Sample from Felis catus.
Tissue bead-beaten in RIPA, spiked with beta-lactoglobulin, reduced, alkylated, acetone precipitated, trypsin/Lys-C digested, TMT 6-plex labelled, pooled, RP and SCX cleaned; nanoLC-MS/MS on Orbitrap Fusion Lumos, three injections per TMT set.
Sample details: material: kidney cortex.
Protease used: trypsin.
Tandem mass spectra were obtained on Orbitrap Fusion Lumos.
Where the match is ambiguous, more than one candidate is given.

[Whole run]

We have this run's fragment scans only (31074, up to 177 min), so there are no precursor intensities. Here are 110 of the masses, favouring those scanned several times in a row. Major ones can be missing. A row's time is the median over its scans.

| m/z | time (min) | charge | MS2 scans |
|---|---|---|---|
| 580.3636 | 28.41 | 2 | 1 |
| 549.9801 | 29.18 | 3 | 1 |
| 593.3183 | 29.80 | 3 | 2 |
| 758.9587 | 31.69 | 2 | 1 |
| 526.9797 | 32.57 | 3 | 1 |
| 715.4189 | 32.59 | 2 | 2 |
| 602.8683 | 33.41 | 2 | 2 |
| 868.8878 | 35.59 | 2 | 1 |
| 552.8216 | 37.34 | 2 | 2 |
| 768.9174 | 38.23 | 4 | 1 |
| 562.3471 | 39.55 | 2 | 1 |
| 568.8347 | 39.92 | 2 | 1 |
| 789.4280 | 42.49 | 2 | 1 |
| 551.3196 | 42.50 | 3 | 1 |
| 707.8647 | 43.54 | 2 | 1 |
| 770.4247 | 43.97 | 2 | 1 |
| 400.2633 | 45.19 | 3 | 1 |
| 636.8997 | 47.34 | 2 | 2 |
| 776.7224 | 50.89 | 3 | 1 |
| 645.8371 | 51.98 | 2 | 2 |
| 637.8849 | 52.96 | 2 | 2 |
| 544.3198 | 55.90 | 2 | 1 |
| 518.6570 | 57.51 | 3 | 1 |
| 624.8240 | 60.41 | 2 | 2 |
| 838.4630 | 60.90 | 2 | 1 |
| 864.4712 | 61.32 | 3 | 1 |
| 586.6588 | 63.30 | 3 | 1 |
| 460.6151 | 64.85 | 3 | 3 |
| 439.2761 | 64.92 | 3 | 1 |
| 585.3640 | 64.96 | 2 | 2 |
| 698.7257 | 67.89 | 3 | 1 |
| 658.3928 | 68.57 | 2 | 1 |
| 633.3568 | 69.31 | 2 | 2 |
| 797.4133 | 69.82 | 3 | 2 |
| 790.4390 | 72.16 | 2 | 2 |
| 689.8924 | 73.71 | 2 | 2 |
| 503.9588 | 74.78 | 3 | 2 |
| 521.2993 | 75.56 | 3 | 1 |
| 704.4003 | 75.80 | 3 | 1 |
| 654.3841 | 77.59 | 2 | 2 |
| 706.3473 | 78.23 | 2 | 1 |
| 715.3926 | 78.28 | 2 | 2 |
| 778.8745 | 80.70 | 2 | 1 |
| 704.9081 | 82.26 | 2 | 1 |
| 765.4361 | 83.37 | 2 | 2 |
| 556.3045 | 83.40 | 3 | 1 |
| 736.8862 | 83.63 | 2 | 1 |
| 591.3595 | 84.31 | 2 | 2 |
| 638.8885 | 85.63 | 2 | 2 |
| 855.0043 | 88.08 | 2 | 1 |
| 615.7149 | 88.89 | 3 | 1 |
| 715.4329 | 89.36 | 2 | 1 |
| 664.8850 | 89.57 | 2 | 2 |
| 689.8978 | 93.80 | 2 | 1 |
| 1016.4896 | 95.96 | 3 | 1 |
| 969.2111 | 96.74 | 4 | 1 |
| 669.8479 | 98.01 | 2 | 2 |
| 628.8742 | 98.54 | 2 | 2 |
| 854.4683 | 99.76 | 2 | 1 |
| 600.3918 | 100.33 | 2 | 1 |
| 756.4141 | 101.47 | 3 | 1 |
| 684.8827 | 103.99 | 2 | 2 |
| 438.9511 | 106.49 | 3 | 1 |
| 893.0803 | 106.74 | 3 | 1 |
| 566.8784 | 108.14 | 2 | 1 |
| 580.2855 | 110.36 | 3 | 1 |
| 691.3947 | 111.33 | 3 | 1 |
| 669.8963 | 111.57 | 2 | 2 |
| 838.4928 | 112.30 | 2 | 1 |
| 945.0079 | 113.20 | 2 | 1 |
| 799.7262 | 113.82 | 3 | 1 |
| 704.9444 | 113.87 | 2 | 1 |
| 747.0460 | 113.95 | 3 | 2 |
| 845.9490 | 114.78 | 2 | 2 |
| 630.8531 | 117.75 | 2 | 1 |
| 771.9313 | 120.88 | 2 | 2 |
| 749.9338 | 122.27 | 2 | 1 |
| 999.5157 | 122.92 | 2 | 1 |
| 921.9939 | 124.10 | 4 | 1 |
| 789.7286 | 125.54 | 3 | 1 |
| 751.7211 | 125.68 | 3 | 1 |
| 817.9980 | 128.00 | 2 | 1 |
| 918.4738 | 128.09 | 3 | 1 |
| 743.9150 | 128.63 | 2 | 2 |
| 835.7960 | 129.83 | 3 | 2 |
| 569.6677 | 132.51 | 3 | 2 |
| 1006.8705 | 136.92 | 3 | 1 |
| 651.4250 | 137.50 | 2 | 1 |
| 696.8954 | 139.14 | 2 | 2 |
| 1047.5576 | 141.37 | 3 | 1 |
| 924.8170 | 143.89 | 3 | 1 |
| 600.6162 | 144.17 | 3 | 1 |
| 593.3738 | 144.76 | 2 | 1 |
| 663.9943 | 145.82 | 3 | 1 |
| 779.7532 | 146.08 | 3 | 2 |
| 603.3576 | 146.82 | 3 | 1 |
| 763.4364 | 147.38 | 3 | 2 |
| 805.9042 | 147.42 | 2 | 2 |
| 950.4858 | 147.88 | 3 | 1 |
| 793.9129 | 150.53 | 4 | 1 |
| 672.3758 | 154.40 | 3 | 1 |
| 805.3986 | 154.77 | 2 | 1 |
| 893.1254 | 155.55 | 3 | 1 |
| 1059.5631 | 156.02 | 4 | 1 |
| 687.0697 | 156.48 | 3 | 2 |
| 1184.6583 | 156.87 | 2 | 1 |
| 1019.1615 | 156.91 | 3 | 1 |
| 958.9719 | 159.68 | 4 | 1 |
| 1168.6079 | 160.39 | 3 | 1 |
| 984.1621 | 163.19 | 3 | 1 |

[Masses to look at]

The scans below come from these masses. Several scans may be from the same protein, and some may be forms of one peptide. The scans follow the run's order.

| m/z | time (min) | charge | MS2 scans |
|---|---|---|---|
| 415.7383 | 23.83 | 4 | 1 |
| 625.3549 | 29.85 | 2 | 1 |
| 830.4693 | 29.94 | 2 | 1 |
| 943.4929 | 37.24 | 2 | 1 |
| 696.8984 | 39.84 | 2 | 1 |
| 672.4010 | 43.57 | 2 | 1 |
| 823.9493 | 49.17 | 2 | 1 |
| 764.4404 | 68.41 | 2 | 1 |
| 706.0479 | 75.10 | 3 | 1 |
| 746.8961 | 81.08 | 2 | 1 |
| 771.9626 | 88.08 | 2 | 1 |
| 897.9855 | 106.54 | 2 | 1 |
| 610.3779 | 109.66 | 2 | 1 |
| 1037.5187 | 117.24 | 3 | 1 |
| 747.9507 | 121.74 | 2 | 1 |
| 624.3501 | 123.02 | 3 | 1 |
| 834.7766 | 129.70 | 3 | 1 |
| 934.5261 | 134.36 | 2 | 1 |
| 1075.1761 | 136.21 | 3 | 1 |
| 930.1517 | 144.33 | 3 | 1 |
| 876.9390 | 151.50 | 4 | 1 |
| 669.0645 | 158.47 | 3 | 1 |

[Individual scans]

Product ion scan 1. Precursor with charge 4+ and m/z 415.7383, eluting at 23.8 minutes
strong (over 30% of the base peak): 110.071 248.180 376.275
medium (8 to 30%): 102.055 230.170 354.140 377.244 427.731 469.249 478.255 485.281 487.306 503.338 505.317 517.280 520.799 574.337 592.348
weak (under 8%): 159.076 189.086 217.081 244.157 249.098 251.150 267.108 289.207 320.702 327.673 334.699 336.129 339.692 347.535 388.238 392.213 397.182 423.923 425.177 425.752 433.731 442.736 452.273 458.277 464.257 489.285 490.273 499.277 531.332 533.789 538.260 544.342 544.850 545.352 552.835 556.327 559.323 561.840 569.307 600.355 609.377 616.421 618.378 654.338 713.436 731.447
Match: [+229.1629]-ASEHLSTLSEK[+229.1629]
How sure: confident, 99%
From: Apolipoprotein A-I (APOA1, A0ABI7YH13)
Peak assignments:
y(1) +K[+229.1629] 376.275
y(2) +E 505.317
y(3) +S 592.348
b(2) +[+229.1629]-AS 388.238
b(3) +E 517.280
b(4) +H 654.338
b(4)++ 327.673
b(6)++ +LS 427.731
b(7)++ +T 478.255
y(2)-H2O 487.306
y(2)-H2O++ 244.157
y(3)-H2O 574.337
b(7)-H2O++ 469.249
b(9)-H2O++ 569.307
a(3) 489.285
internal ST 189.086
internal SE 217.081
internal EH-H2O 249.098
internal HL 251.150
internal EH 267.108
internal SEH-H2O 336.129
internal SEH 354.140
imm. E 102.055
imm. H 110.071
cleaved tag 230.170

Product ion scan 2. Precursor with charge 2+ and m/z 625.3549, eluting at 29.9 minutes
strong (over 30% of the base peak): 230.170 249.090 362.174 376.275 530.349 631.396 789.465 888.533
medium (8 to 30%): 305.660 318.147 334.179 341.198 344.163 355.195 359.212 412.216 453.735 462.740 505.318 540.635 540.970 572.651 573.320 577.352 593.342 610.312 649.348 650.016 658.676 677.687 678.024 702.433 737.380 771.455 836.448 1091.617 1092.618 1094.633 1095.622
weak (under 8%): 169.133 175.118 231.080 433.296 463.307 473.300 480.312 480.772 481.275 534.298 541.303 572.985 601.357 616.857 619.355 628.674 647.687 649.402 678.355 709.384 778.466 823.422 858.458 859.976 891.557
Match: M[+15.9949]TLVSATPGK[+229.1629]
How sure: confident, 99%
From: Thioesterase domain-containing protein (ACOT13, A0ABI7ZDU6)
Peak assignments:
y(1) +K[+229.1629] 376.275
y(2) +G 433.296
y(3) +P 530.349
y(4) +T 631.396
y(5) +A 702.433
y(6) +S 789.465
y(7) +V 888.533
b(2) +M[+15.9949]T 249.090
b(3) +L 362.174
y(6)-H2O 771.455
b(2)-H2O 231.080
b(3)-H2O 344.163
a(3) 334.179
cleaved tag 230.170

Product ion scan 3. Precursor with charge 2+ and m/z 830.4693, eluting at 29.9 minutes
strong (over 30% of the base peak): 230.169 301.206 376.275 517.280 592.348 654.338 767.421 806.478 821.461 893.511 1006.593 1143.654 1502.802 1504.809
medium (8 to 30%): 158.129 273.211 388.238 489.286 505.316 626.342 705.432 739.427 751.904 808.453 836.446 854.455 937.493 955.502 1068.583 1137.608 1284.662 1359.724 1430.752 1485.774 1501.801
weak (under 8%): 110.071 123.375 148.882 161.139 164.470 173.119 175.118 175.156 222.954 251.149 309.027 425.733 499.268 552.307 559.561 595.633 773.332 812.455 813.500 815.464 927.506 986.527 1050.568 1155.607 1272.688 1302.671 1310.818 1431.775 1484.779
The same neutral mass as scan 1, in a different charge state, but 6 min later. Shared peaks include scan 1's b(2), b(3), b(4), y(1), y(2) and y(3).
Match: [+229.1629]-ASEHLSTLSEK[+229.1629]
How sure: confident, 99%
From: Apolipoprotein A-I (APOA1, A0ABI7YH13)
Peak assignments:
y(1) +K[+229.1629] 376.275
y(2) +E 505.316
y(3) +S 592.348
y(4) +L 705.432
y(5) +T 806.478
y(6) +S 893.511
y(7) +L 1006.593
y(8) +H 1143.654
y(9) +E 1272.688
y(10) +S 1359.724
b(1) +[+229.1629]-A 301.206
b(2) +S 388.238
b(3) +E 517.280
b(4) +H 654.338
b(5) +L 767.421
b(6) +S 854.455
b(7) +T 955.502
b(8) +L 1068.583
b(9) +S 1155.607
b(10) +E 1284.662
b(3)-H2O 499.268
b(6)-H2O 836.446
b(7)-H2O 937.493
b(8)-H2O 1050.568
b(9)-H2O 1137.608
a(1) 273.211
a(3) 489.286
a(4) 626.342
a(5) 739.427
a(7) 927.506
parent-H2O++ 821.461
internal HL 251.149
imm. H 110.071
cleaved tag 230.169

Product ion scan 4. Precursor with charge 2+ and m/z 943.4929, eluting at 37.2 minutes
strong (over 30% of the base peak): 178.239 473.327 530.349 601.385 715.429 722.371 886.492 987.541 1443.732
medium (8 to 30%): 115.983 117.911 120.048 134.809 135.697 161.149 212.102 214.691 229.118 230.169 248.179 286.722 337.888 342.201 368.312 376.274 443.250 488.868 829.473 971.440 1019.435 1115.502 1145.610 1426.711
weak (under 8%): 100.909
Match: LDITPNSGTTGNNAGPK[+229.1629]
How sure: confident, 99%
From: N-myc downstream-regulated gene 1 protein (NDRG1, A0ABI7WCY6)
Peak assignments:
y(1) +K[+229.1629] 376.274
y(2) +P 473.327
y(3) +G 530.349
y(4) +A 601.385
y(5) +N 715.429
y(6) +N 829.473
y(7) +G 886.492
y(8) +T 987.541
y(10) +GT 1145.610
y(13) +PNS 1443.732
y(13)++ 722.371
b(2) +LD 229.118
b(3) +I 342.201
b(4) +T 443.250
y(13)-NH3 1426.711
internal PN 212.102
cleaved tag 230.169

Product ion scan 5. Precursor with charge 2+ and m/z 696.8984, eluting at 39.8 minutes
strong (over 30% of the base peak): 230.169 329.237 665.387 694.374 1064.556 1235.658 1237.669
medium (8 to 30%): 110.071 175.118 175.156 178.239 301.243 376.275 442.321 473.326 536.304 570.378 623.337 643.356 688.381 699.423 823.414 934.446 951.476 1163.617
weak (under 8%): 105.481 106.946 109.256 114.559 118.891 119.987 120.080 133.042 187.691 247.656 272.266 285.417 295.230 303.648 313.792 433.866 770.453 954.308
Match: [+229.1629]-VLQEASC[+57.0215]K[+229.1629]
How sure: confident, 99%
From: Coronin (CORO2B, A0ABI7Z424)
Peak assignments:
y(1) +K[+229.1629] 376.275
y(2) +C[+57.0215] 536.304
y(3) +S 623.337
y(4) +A 694.374
y(5) +E 823.414
y(6) +Q 951.476
y(7) +L 1064.556
b(1) +[+229.1629]-V 329.237
b(2) +L 442.321
b(3) +Q 570.378
b(4) +E 699.423
b(5) +A 770.453
y(6)-NH3 934.446
a(1) 301.243
parent-NH3++ 688.381
imm. C(cam) 133.042
cleaved tag 230.169

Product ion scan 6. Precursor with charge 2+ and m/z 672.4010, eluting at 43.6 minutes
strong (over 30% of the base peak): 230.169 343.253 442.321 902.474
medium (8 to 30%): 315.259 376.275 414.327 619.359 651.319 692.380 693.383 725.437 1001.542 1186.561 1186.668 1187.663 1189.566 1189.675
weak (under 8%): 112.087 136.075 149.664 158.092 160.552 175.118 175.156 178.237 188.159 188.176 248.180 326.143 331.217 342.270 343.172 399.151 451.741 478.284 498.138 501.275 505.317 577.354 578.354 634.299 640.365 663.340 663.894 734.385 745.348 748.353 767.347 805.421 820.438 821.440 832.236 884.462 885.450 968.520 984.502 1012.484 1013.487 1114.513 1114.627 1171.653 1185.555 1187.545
Match: [+229.1629]-LVPADNEK[+229.1629]
How sure: confident, 99%
From: Acetyltransferase component of pyruvate dehydrogenase complex (DLAT, A0ABI7ZC99)
Peak assignments:
y(1) +K[+229.1629] 376.275
y(2) +E 505.317
y(3) +N 619.359
y(4) +D 734.385
y(5) +A 805.421
y(6) +P 902.474
y(6)++ 451.741
y(7) +V 1001.542
y(7)++ 501.275
b(1) +[+229.1629]-L 343.253
b(2) +V 442.321
b(5) +PAD 725.437
b(7) +NE 968.520
y(6)-H2O 884.462
y(6)-NH3 885.450
a(1) 315.259
a(2) 414.327
cleaved tag 230.169
Apparently also in the isolation window: [+229.1629]-TFVDQYGQR, 2+, precursor 671.85. Ions: y(1) 175.118, b(2) 478.284, b(3) 577.354, y(5) 651.319, b(4) 692.380, b(5) 820.438, y(8) 1012.484

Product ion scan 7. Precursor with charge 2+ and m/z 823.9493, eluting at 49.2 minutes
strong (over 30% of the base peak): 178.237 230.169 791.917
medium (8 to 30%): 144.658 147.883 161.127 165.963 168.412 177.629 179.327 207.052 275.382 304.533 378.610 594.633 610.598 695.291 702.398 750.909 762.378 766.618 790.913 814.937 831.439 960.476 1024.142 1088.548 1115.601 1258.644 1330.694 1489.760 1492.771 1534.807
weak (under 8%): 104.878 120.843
Match: [+229.1629]-SSQGLEEQVAITR
How sure: confident, 99%
From: oxoglutarate dehydrogenase (succinyl-transferring) (OGDHL, A0ABI7WQU9)
Peak assignments:
y(10) 1115.601
y(12) +SQ 1330.694
b(5) 702.398
b(6) +E 831.439
b(7) +E 960.476
b(8) +Q 1088.548
b(10) +VA 1258.644
parent-H2O++ 814.937
cleaved tag 230.169

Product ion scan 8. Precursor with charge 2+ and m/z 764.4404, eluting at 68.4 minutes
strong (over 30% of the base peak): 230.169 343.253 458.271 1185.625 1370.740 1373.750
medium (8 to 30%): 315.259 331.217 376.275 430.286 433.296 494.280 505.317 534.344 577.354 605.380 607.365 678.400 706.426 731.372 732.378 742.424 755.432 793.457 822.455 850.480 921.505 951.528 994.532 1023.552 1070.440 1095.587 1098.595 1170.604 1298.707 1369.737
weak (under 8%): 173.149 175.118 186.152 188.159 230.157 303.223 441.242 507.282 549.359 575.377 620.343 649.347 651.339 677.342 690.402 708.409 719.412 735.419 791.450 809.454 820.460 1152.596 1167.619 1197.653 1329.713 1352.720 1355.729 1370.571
Match: [+229.1629]-ISFTGSTATGK[+229.1629]
How sure: confident, 99%
From: Succinate-semialdehyde dehydrogenase (ALDH5A1, A0ABI7ZDB1)
Peak assignments:
y(1) +K[+229.1629] 376.275
y(2) +G 433.296
y(3) +T 534.344
y(4) +A 605.380
y(5) +T 706.426
y(6) +S 793.457
y(7) +G 850.480
y(8) +T 951.528
y(9) +F 1098.595
y(10) +S 1185.625
b(1) +[+229.1629]-I 343.253
b(2) +S 430.286
b(3) +F 577.354
b(4) +T 678.400
b(5) +G 735.419
b(6) +S 822.455
b(8) +TA 994.532
b(9) +T 1095.587
b(10) +G 1152.596
y(10)-H2O 1167.619
a(1) 315.259
a(3) 549.359
parent-H2O++ 755.432
cleaved tag 230.169

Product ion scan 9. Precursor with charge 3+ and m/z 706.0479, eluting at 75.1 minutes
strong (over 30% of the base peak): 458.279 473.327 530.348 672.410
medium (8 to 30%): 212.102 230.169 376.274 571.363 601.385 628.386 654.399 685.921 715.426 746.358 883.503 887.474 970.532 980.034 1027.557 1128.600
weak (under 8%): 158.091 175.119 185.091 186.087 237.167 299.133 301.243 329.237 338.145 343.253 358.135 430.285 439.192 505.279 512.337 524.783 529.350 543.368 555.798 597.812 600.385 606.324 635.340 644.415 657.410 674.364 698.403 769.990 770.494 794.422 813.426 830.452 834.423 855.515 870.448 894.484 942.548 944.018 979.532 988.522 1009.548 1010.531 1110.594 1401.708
Against scan 4, the neutral mass is about 230.15 Da heavier. The peaks in common include that scan's y(1), y(2), y(3), y(4) and y(5).
Match: [+229.1629]-LDITPNSGTTGN[+0.9840]NAGPK[+229.1629]
How sure: confident, 98%
From: N-myc downstream-regulated gene 1 protein (NDRG1, A0ABI7WCY6)
Peak assignments:
y(1) +K[+229.1629] 376.274
y(2) +P 473.327
y(2)++ 237.167
y(3) +G 530.348
y(4) +A 601.385
y(5) +N 715.426
y(6) +N[+0.9840] 830.452
y(7) +G 887.474
y(8) +T 988.522
b(1) +[+229.1629]-L 343.253
b(2) +D 458.279
b(3) +I 571.363
b(4) +T 672.410
b(6) +PN 883.503
b(7) +S 970.532
b(8) +G 1027.557
b(9) +T 1128.600
b(12) +TGN[+0.9840] 1401.708
y(3)-H2O 512.337
y(5)-NH3 698.403
y(6)-NH3 813.426
y(7)-NH3 870.448
b(4)-H2O 654.399
b(8)-H2O 1009.548
b(8)-NH3 1010.531
b(9)-H2O 1110.594
a(2) 430.285
a(3) 543.368
a(4) 644.415
a(6) 855.515
a(7) 942.548
internal NA-CO 158.091
internal NA 186.087
internal PN 212.102
internal PNS 299.133
internal GN[+0.9840]NA 358.135
cleaved tag 230.169

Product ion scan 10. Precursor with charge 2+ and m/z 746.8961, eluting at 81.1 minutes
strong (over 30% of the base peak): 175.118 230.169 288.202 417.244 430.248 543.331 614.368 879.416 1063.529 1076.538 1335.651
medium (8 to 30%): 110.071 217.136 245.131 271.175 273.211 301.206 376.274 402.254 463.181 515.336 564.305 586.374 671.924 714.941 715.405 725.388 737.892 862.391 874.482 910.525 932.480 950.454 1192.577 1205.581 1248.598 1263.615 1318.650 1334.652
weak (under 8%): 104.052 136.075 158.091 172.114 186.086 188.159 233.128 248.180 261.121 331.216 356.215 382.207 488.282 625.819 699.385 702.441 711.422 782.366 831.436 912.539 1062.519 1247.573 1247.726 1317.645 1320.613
Match: [+229.1629]-AQ[+0.9840]LAPYSDELR
How sure: confident, 99%
From: Apolipoprotein A-I (APOA1, A0ABI7YH13)
Peak assignments:
y(1) +R 175.118
y(2) +L 288.202
y(3) +E 417.244
y(6) +YSD 782.366
y(7) +P 879.416
y(8) +A 950.454
y(9) +L 1063.529
y(10) +Q[+0.9840] 1192.577
b(1) +[+229.1629]-A 301.206
b(2) +Q[+0.9840] 430.248
b(3) +L 543.331
b(4) +A 614.368
b(5) +P 711.422
b(6) +Y 874.482
b(8) +SD 1076.538
b(9) +E 1205.581
y(1)-NH3 158.091
y(2)-NH3 271.175
y(7)-NH3 862.391
a(1) 273.211
a(2) 402.254
a(3) 515.336
a(4) 586.374
parent-H2O++ 737.892
internal PY-CO 233.128
internal PY 261.121
internal PYSD 463.181
imm. Y 136.075
cleaved tag 230.169

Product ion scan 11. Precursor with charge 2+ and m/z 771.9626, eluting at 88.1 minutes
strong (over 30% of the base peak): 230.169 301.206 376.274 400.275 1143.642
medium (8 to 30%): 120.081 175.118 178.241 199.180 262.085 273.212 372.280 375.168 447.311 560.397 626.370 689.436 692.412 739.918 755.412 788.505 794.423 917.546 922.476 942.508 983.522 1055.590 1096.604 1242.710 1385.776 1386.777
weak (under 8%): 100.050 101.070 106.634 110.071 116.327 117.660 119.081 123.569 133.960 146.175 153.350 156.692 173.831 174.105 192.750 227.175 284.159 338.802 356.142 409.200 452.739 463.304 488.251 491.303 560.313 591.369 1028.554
Match: [+229.1629]-AVPEEVELAK[+229.1629]
How sure: confident, 99%
From: Dihydropyrimidine dehydrogenase [NADP(+)] (DPYD, A0ABI7YEE6)
Peak assignments:
y(1) +K[+229.1629] 376.274
y(2) +A 447.311
y(3) +L 560.397
y(4) +E 689.436
y(5) +V 788.505
y(6) +E 917.546
y(8) +PE 1143.642
y(9) +V 1242.710
b(1) +[+229.1629]-A 301.206
b(2) +V 400.275
b(4) +PE 626.370
b(5) +E 755.412
b(7) +VE 983.522
b(8) +L 1096.604
a(1) 273.212
a(2) 372.280
internal PEE 356.142
cleaved tag 230.169

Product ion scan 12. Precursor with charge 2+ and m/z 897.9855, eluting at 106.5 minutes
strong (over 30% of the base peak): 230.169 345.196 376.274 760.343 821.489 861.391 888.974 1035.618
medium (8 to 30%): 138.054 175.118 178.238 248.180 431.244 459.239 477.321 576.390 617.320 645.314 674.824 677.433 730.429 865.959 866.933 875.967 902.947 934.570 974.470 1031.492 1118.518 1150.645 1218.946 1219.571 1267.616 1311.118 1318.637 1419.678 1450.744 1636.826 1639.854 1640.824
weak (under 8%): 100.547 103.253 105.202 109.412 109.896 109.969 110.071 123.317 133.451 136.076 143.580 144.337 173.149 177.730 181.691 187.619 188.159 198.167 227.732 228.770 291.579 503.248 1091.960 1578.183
Match: [+229.1629]-DNWDTLGSTVTK[+229.1629]
How sure: confident, 99%
From: Apolipoprotein A-I (APOA1, A0ABI7YH13)
Peak assignments:
y(1) +K[+229.1629] 376.274
y(2) +T 477.321
y(3) +V 576.390
y(4) +T 677.433
y(6) +GS 821.489
y(7) +L 934.570
y(8) +T 1035.618
y(9) +D 1150.645
b(1) +[+229.1629]-D 345.196
b(2) +N 459.239
b(3) +W 645.314
b(4) +D 760.343
b(5) +T 861.391
b(6) +L 974.470
b(7) +G 1031.492
b(8) +S 1118.518
b(9) +T 1219.571
b(10) +V 1318.637
b(11) +T 1419.678
a(2) 431.244
a(3) 617.320
parent-H2O++ 888.974
cleaved tag 230.169

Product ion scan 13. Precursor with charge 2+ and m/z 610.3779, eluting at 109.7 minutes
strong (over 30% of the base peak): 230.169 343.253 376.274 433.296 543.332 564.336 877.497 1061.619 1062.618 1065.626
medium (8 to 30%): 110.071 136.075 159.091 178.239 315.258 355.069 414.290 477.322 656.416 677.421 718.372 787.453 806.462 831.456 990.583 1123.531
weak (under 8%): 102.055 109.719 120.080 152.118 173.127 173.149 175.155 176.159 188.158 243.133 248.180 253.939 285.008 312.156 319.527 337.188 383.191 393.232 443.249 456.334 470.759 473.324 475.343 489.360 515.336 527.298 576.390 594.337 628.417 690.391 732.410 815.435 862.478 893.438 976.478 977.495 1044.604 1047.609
Match: [+229.1629]-IAELMGK[+229.1629]
How sure: confident, 99%
From: Dihydropyrimidine dehydrogenase [NADP(+)] (DPYD, A0ABI7YEE6)
Peak assignments:
y(1) +K[+229.1629] 376.274
y(2) +G 433.296
y(3) +M 564.336
y(4) +L 677.421
y(5) +E 806.462
y(6) +A 877.497
b(1) +[+229.1629]-I 343.253
b(2) +A 414.290
b(3) +E 543.332
b(4) +L 656.416
b(5) +M 787.453
a(1) 315.258
a(3) 515.336
a(4) 628.417
internal EL 243.133
imm. E 102.055
cleaved tag 230.169

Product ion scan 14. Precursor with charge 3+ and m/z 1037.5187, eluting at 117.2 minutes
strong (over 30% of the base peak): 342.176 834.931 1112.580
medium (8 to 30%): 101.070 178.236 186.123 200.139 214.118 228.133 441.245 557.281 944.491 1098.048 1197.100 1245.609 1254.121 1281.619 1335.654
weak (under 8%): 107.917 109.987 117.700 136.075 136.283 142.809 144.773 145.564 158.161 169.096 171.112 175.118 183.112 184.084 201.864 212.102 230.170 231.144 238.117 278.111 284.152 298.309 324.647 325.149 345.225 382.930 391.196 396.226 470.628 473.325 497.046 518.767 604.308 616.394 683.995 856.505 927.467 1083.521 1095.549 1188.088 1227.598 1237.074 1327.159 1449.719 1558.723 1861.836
Match: unknown

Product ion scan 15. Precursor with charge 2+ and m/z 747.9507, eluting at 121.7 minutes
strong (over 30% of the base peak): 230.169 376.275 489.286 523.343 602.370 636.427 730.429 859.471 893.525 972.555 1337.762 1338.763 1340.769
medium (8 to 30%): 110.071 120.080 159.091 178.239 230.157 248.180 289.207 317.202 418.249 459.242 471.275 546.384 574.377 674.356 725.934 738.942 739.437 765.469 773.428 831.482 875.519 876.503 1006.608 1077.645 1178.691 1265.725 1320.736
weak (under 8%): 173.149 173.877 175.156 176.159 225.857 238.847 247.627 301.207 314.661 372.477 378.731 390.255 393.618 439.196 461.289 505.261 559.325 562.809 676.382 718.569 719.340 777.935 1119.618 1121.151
Match: [+229.1629]-STAIQELFK[+229.1629]
How sure: confident, 99%
From: Tubulin beta chain (TUBB4B, A0ABI8AL25)
Peak assignments:
y(1) +K[+229.1629] 376.275
y(2) +F 523.343
y(3) +L 636.427
y(4) +E 765.469
y(5) +Q 893.525
y(6) +I 1006.608
y(7) +A 1077.645
y(8) +T 1178.691
b(1) +[+229.1629]-S 317.202
b(2) +T 418.249
b(3) +A 489.286
b(4) +I 602.370
b(5) +Q 730.429
b(6) +E 859.471
b(7) +L 972.555
b(8) +F 1119.618
y(5)-H2O 875.519
y(5)-NH3 876.503
b(3)-H2O 471.275
a(1) 289.207
a(2) 390.255
a(3) 461.289
a(4) 574.377
parent-H2O++ 738.942
parent-NH3++ 739.437
imm. F 120.080
cleaved tag 230.169

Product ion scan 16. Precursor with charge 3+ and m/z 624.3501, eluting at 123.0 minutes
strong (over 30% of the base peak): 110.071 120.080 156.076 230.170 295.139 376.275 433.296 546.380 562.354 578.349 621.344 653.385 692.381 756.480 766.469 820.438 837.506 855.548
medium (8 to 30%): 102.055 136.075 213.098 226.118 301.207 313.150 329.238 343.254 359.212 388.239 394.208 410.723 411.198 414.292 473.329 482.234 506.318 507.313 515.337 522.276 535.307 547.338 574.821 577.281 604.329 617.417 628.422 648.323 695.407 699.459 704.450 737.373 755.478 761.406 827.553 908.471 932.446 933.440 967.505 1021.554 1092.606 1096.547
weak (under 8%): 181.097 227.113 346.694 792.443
Match: [+229.1629]-EYVAQFEASALGK[+229.1629]
How sure: confident, 99%
From: Apolipoprotein A-I (APOA1, A0ABI7YH13)
Peak assignments:
y(1) +K[+229.1629] 376.275
y(2) +G 433.296
y(3) +L 546.380
y(4) +A 617.417
y(5) +S 704.450
b(1) +[+229.1629]-E 359.212
b(2) +Y 522.276
b(3) +V 621.344
b(4) +A 692.381
b(5) +Q 820.438
b(6) +F 967.505
b(7) +E 1096.547
a(5) 792.443
imm. E 102.055
imm. F 120.080
imm. Y 136.075
cleaved tag 230.170

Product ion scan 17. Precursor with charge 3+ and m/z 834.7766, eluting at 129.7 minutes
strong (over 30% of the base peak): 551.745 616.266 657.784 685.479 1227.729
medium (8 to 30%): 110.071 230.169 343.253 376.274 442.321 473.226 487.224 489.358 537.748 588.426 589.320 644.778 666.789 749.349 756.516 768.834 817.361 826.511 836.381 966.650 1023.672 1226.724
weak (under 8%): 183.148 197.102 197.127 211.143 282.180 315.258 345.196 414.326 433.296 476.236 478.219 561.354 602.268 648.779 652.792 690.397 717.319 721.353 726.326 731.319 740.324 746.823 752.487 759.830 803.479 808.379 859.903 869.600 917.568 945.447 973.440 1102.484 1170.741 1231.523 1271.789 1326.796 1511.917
Match: [+229.1629]-DMLC[+57.0215]SHEETFGPLAPVIK[+229.1629]
How sure: confident, 99%
From: Succinate-semialdehyde dehydrogenase (ALDH5A1, A0ABI7ZDB1)
Peak assignments:
y(1) +K[+229.1629] 376.274
y(2) +I 489.358
y(3) +V 588.426
y(4) +P 685.479
y(5) +A 756.516
y(6) +L 869.600
y(7) +P 966.650
y(8) +G 1023.672
y(9) +F 1170.741
y(10) +T 1271.789
b(1) +[+229.1629]-D 345.196
b(2) +M 476.236
b(3) +L 589.320
b(4) +C[+57.0215] 749.349
b(5) +S 836.381
b(6) +H 973.440
b(6)++ 487.224
b(7) +E 1102.484
b(7)++ 551.745
b(8) +E 1231.523
b(8)++ 616.266
b(9)++ +T 666.789
b(10)++ +F 740.324
b(11)++ +G 768.834
b(12)++ +P 817.361
b(6)-H2O++ 478.219
b(9)-H2O++ 657.784
b(10)-H2O++ 731.319
b(11)-H2O++ 759.830
a(4) 721.353
a(6) 945.447
internal PL-CO 183.148
internal PV 197.127
internal PL 211.143
internal PLA 282.180
imm. H 110.071
cleaved tag 230.169

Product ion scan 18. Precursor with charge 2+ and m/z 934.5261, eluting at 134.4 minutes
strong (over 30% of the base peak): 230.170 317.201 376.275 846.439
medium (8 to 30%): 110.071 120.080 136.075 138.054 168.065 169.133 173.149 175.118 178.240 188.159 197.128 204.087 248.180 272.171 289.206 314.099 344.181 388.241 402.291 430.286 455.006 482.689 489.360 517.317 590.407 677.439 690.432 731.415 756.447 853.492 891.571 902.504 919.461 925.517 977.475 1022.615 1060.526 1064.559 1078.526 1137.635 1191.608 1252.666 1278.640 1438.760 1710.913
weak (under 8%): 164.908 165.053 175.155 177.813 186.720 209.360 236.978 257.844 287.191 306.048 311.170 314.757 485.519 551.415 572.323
Match: [+229.1629]-SLSVDDMTLSTLK[+229.1629]
How sure: confident, 99%
From: Dihydropyrimidine dehydrogenase [NADP(+)] (DPYD, A0ABI7YEE6)
Peak assignments:
y(1) +K[+229.1629] 376.275
y(2) +L 489.360
y(3) +T 590.407
y(4) +S 677.439
y(6) +TL 891.571
y(7) +M 1022.615
y(8) +D 1137.635
y(9) +D 1252.666
y(11) +SV 1438.760
b(1) +[+229.1629]-S 317.201
b(2) +L 430.286
b(3) +S 517.317
b(5) +VD 731.415
b(6) +D 846.439
b(7) +M 977.475
b(8) +T 1078.526
b(9) +L 1191.608
b(10) +S 1278.640
b(8)-H2O 1060.526
a(1) 289.206
a(2) 402.291
parent-H2O++ 925.517
cleaved tag 230.170

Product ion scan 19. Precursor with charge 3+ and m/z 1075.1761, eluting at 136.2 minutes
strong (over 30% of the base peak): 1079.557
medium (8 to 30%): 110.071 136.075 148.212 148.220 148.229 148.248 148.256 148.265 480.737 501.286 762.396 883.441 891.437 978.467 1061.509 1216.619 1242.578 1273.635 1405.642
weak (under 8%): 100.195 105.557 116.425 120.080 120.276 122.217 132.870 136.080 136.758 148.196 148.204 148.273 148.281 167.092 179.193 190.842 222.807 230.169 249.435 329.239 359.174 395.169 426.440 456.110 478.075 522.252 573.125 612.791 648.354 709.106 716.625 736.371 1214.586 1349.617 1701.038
Match: no peptide assigned
Seems to contain ions of: [+229.1629]-VGDFNESTYYMEGNLGHPVFQTQFGR, 3+, precursor 1074.84. Ions: b(3) 501.286, b(4) 648.354, y(6) 736.371, b(5) 762.396, y(7) 883.441, b(6) 891.437, b(7) 978.467, y(9) 1079.557, y(10) 1216.619, b(9) 1242.578, y(11) 1273.635, b(10) 1405.642

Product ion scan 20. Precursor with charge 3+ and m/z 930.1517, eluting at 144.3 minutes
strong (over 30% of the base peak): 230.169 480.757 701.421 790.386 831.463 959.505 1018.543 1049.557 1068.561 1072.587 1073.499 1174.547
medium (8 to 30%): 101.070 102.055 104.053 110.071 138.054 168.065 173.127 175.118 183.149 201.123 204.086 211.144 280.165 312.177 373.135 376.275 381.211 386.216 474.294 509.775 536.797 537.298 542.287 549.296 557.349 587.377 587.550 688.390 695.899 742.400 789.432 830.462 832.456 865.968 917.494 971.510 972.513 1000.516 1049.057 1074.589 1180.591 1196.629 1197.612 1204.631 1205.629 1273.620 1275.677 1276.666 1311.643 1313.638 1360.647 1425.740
Match: [+229.1629]-DIVMTQTPLSLSVTPGEPASISC[+57.0215]R
How sure: fairly confident, 90%
From: Ig kappa chain (A0A291NH16)
Peak assignments:
y(1) +R 175.118
y(7) 790.386
y(10) +PGE 1073.499
y(11) +T 1174.547
y(12) +V 1273.620
y(13) +S 1360.647
y(19)++ 1000.516
b(3) +[+229.1629]-DIV 557.349
b(4) +M 688.390
b(5) +T 789.432
b(6) +Q 917.494
b(7) +T 1018.543
imm. Q 101.070
imm. E 102.055
imm. M 104.053
cleaved tag 230.169

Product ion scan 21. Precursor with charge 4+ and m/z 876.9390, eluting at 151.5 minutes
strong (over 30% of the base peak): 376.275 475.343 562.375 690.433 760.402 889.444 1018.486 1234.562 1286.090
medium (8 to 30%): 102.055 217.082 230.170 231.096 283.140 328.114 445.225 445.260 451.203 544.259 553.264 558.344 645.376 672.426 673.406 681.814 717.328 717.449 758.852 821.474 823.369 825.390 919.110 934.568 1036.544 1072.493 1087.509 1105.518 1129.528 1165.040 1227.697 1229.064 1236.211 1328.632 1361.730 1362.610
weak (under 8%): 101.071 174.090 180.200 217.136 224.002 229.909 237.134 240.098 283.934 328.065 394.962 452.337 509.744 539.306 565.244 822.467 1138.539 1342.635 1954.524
Match: no peptide assigned

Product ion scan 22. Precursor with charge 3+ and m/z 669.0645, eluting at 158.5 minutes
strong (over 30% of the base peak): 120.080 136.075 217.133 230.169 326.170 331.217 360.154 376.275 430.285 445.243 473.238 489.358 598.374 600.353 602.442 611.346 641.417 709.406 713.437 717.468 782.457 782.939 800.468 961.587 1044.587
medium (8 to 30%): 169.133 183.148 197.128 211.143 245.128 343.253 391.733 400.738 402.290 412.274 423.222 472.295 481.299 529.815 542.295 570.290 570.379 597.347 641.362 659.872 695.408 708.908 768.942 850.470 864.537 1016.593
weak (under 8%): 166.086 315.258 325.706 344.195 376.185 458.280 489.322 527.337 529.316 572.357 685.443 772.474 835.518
Match: [+229.1629]-LEQISPFPFDLIK[+229.1629]
How sure: confident, 99%
From: oxoglutarate dehydrogenase (succinyl-transferring) (OGDHL, A0ABI7WQU9)
Peak assignments:
y(1) +K[+229.1629] 376.275
y(2) +I 489.358
y(3) +L 602.442
y(4) +D 717.468
y(5) +F 864.537
y(6) +P 961.587
y(6)++ 481.299
b(1) +[+229.1629]-L 343.253
b(2) +E 472.295
b(3) +Q 600.353
b(4) +I 713.437
b(5) +S 800.468
b(7) +PF 1044.587
b(5)-H2O 782.457
a(1) 315.258
a(3) 572.357
a(4) 685.443
a(5) 772.474
a(7) 1016.593
internal PFD 360.154
internal FDL 376.185
internal ISPF 445.243
internal PFDL 473.238
imm. F 120.080
cleaved tag 230.169

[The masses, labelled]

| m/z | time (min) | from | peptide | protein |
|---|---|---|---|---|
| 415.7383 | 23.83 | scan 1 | [+229.1629]-ASEHLSTLSEK[+229.1629] | APOA1 |
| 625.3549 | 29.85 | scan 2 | M[+15.9949]TLVSATPGK[+229.1629] | ACOT13 |
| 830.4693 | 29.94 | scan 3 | [+229.1629]-ASEHLSTLSEK[+229.1629] | APOA1 |
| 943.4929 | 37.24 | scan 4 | LDITPNSGTTGNNAGPK[+229.1629] | NDRG1 |
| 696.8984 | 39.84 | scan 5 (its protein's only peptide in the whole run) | [+229.1629]-VLQEASC[+57.0215]K[+229.1629] | CORO2B (rests on one peptide) |
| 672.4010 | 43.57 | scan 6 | [+229.1629]-LVPADNEK[+229.1629] | DLAT |
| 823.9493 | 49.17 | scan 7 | [+229.1629]-SSQGLEEQVAITR | OGDHL |
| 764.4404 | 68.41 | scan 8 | [+229.1629]-ISFTGSTATGK[+229.1629] | ALDH5A1 |
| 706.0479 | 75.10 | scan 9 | [+229.1629]-LDITPNSGTTGN[+0.9840]NAGPK[+229.1629] | NDRG1 |
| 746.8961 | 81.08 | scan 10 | [+229.1629]-AQ[+0.9840]LAPYSDELR | APOA1 |
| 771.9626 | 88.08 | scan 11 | [+229.1629]-AVPEEVELAK[+229.1629] | DPYD |
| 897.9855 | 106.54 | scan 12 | [+229.1629]-DNWDTLGSTVTK[+229.1629] | APOA1 |
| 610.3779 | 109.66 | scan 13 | [+229.1629]-IAELMGK[+229.1629] | DPYD |
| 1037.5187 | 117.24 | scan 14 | not assigned | - |
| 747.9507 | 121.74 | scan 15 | [+229.1629]-STAIQELFK[+229.1629] | TUBB4B |
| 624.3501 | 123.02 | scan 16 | [+229.1629]-EYVAQFEASALGK[+229.1629] | APOA1 |
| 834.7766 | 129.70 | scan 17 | [+229.1629]-DMLC[+57.0215]SHEETFGPLAPVIK[+229.1629] | ALDH5A1 |
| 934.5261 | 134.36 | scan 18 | [+229.1629]-SLSVDDMTLSTLK[+229.1629] | DPYD |
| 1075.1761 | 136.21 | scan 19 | not assigned | - |
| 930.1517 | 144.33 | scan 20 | [+229.1629]-DIVMTQTPLSLSVTPGEPASISC[+57.0215]R | Ig kappa chain (A0A291NH16) |
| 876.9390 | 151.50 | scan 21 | not assigned | - |
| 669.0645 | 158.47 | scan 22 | [+229.1629]-LEQISPFPFDLIK[+229.1629] | OGDHL |

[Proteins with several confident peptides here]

- Scans 1, 3, 10, 12 and 16: 4 peptides of Apolipoprotein A-I (APOA1, A0ABI7YH13). These scans cover residues 101-113, 121-132, 234-244 and 269-279 of its 316 residues.
- Scans 7 and 22: 2 peptides of oxoglutarate dehydrogenase (succinyl-transferring) (OGDHL, A0ABI7WQU9). These scans cover residues 899-924 of its 1006 residues.
- Scans 8 and 17: 2 peptides of Succinate-semialdehyde dehydrogenase (ALDH5A1, A0ABI7ZDB1). These scans cover residues 268-278 and 419-436 of its 523 residues.
- Scans 11, 13 and 18: 3 peptides of Dihydropyrimidine dehydrogenase [NADP(+)] (DPYD, A0ABI7YEE6). These scans cover residues 260-272, 372-381 and 868-874 of its 1045 residues.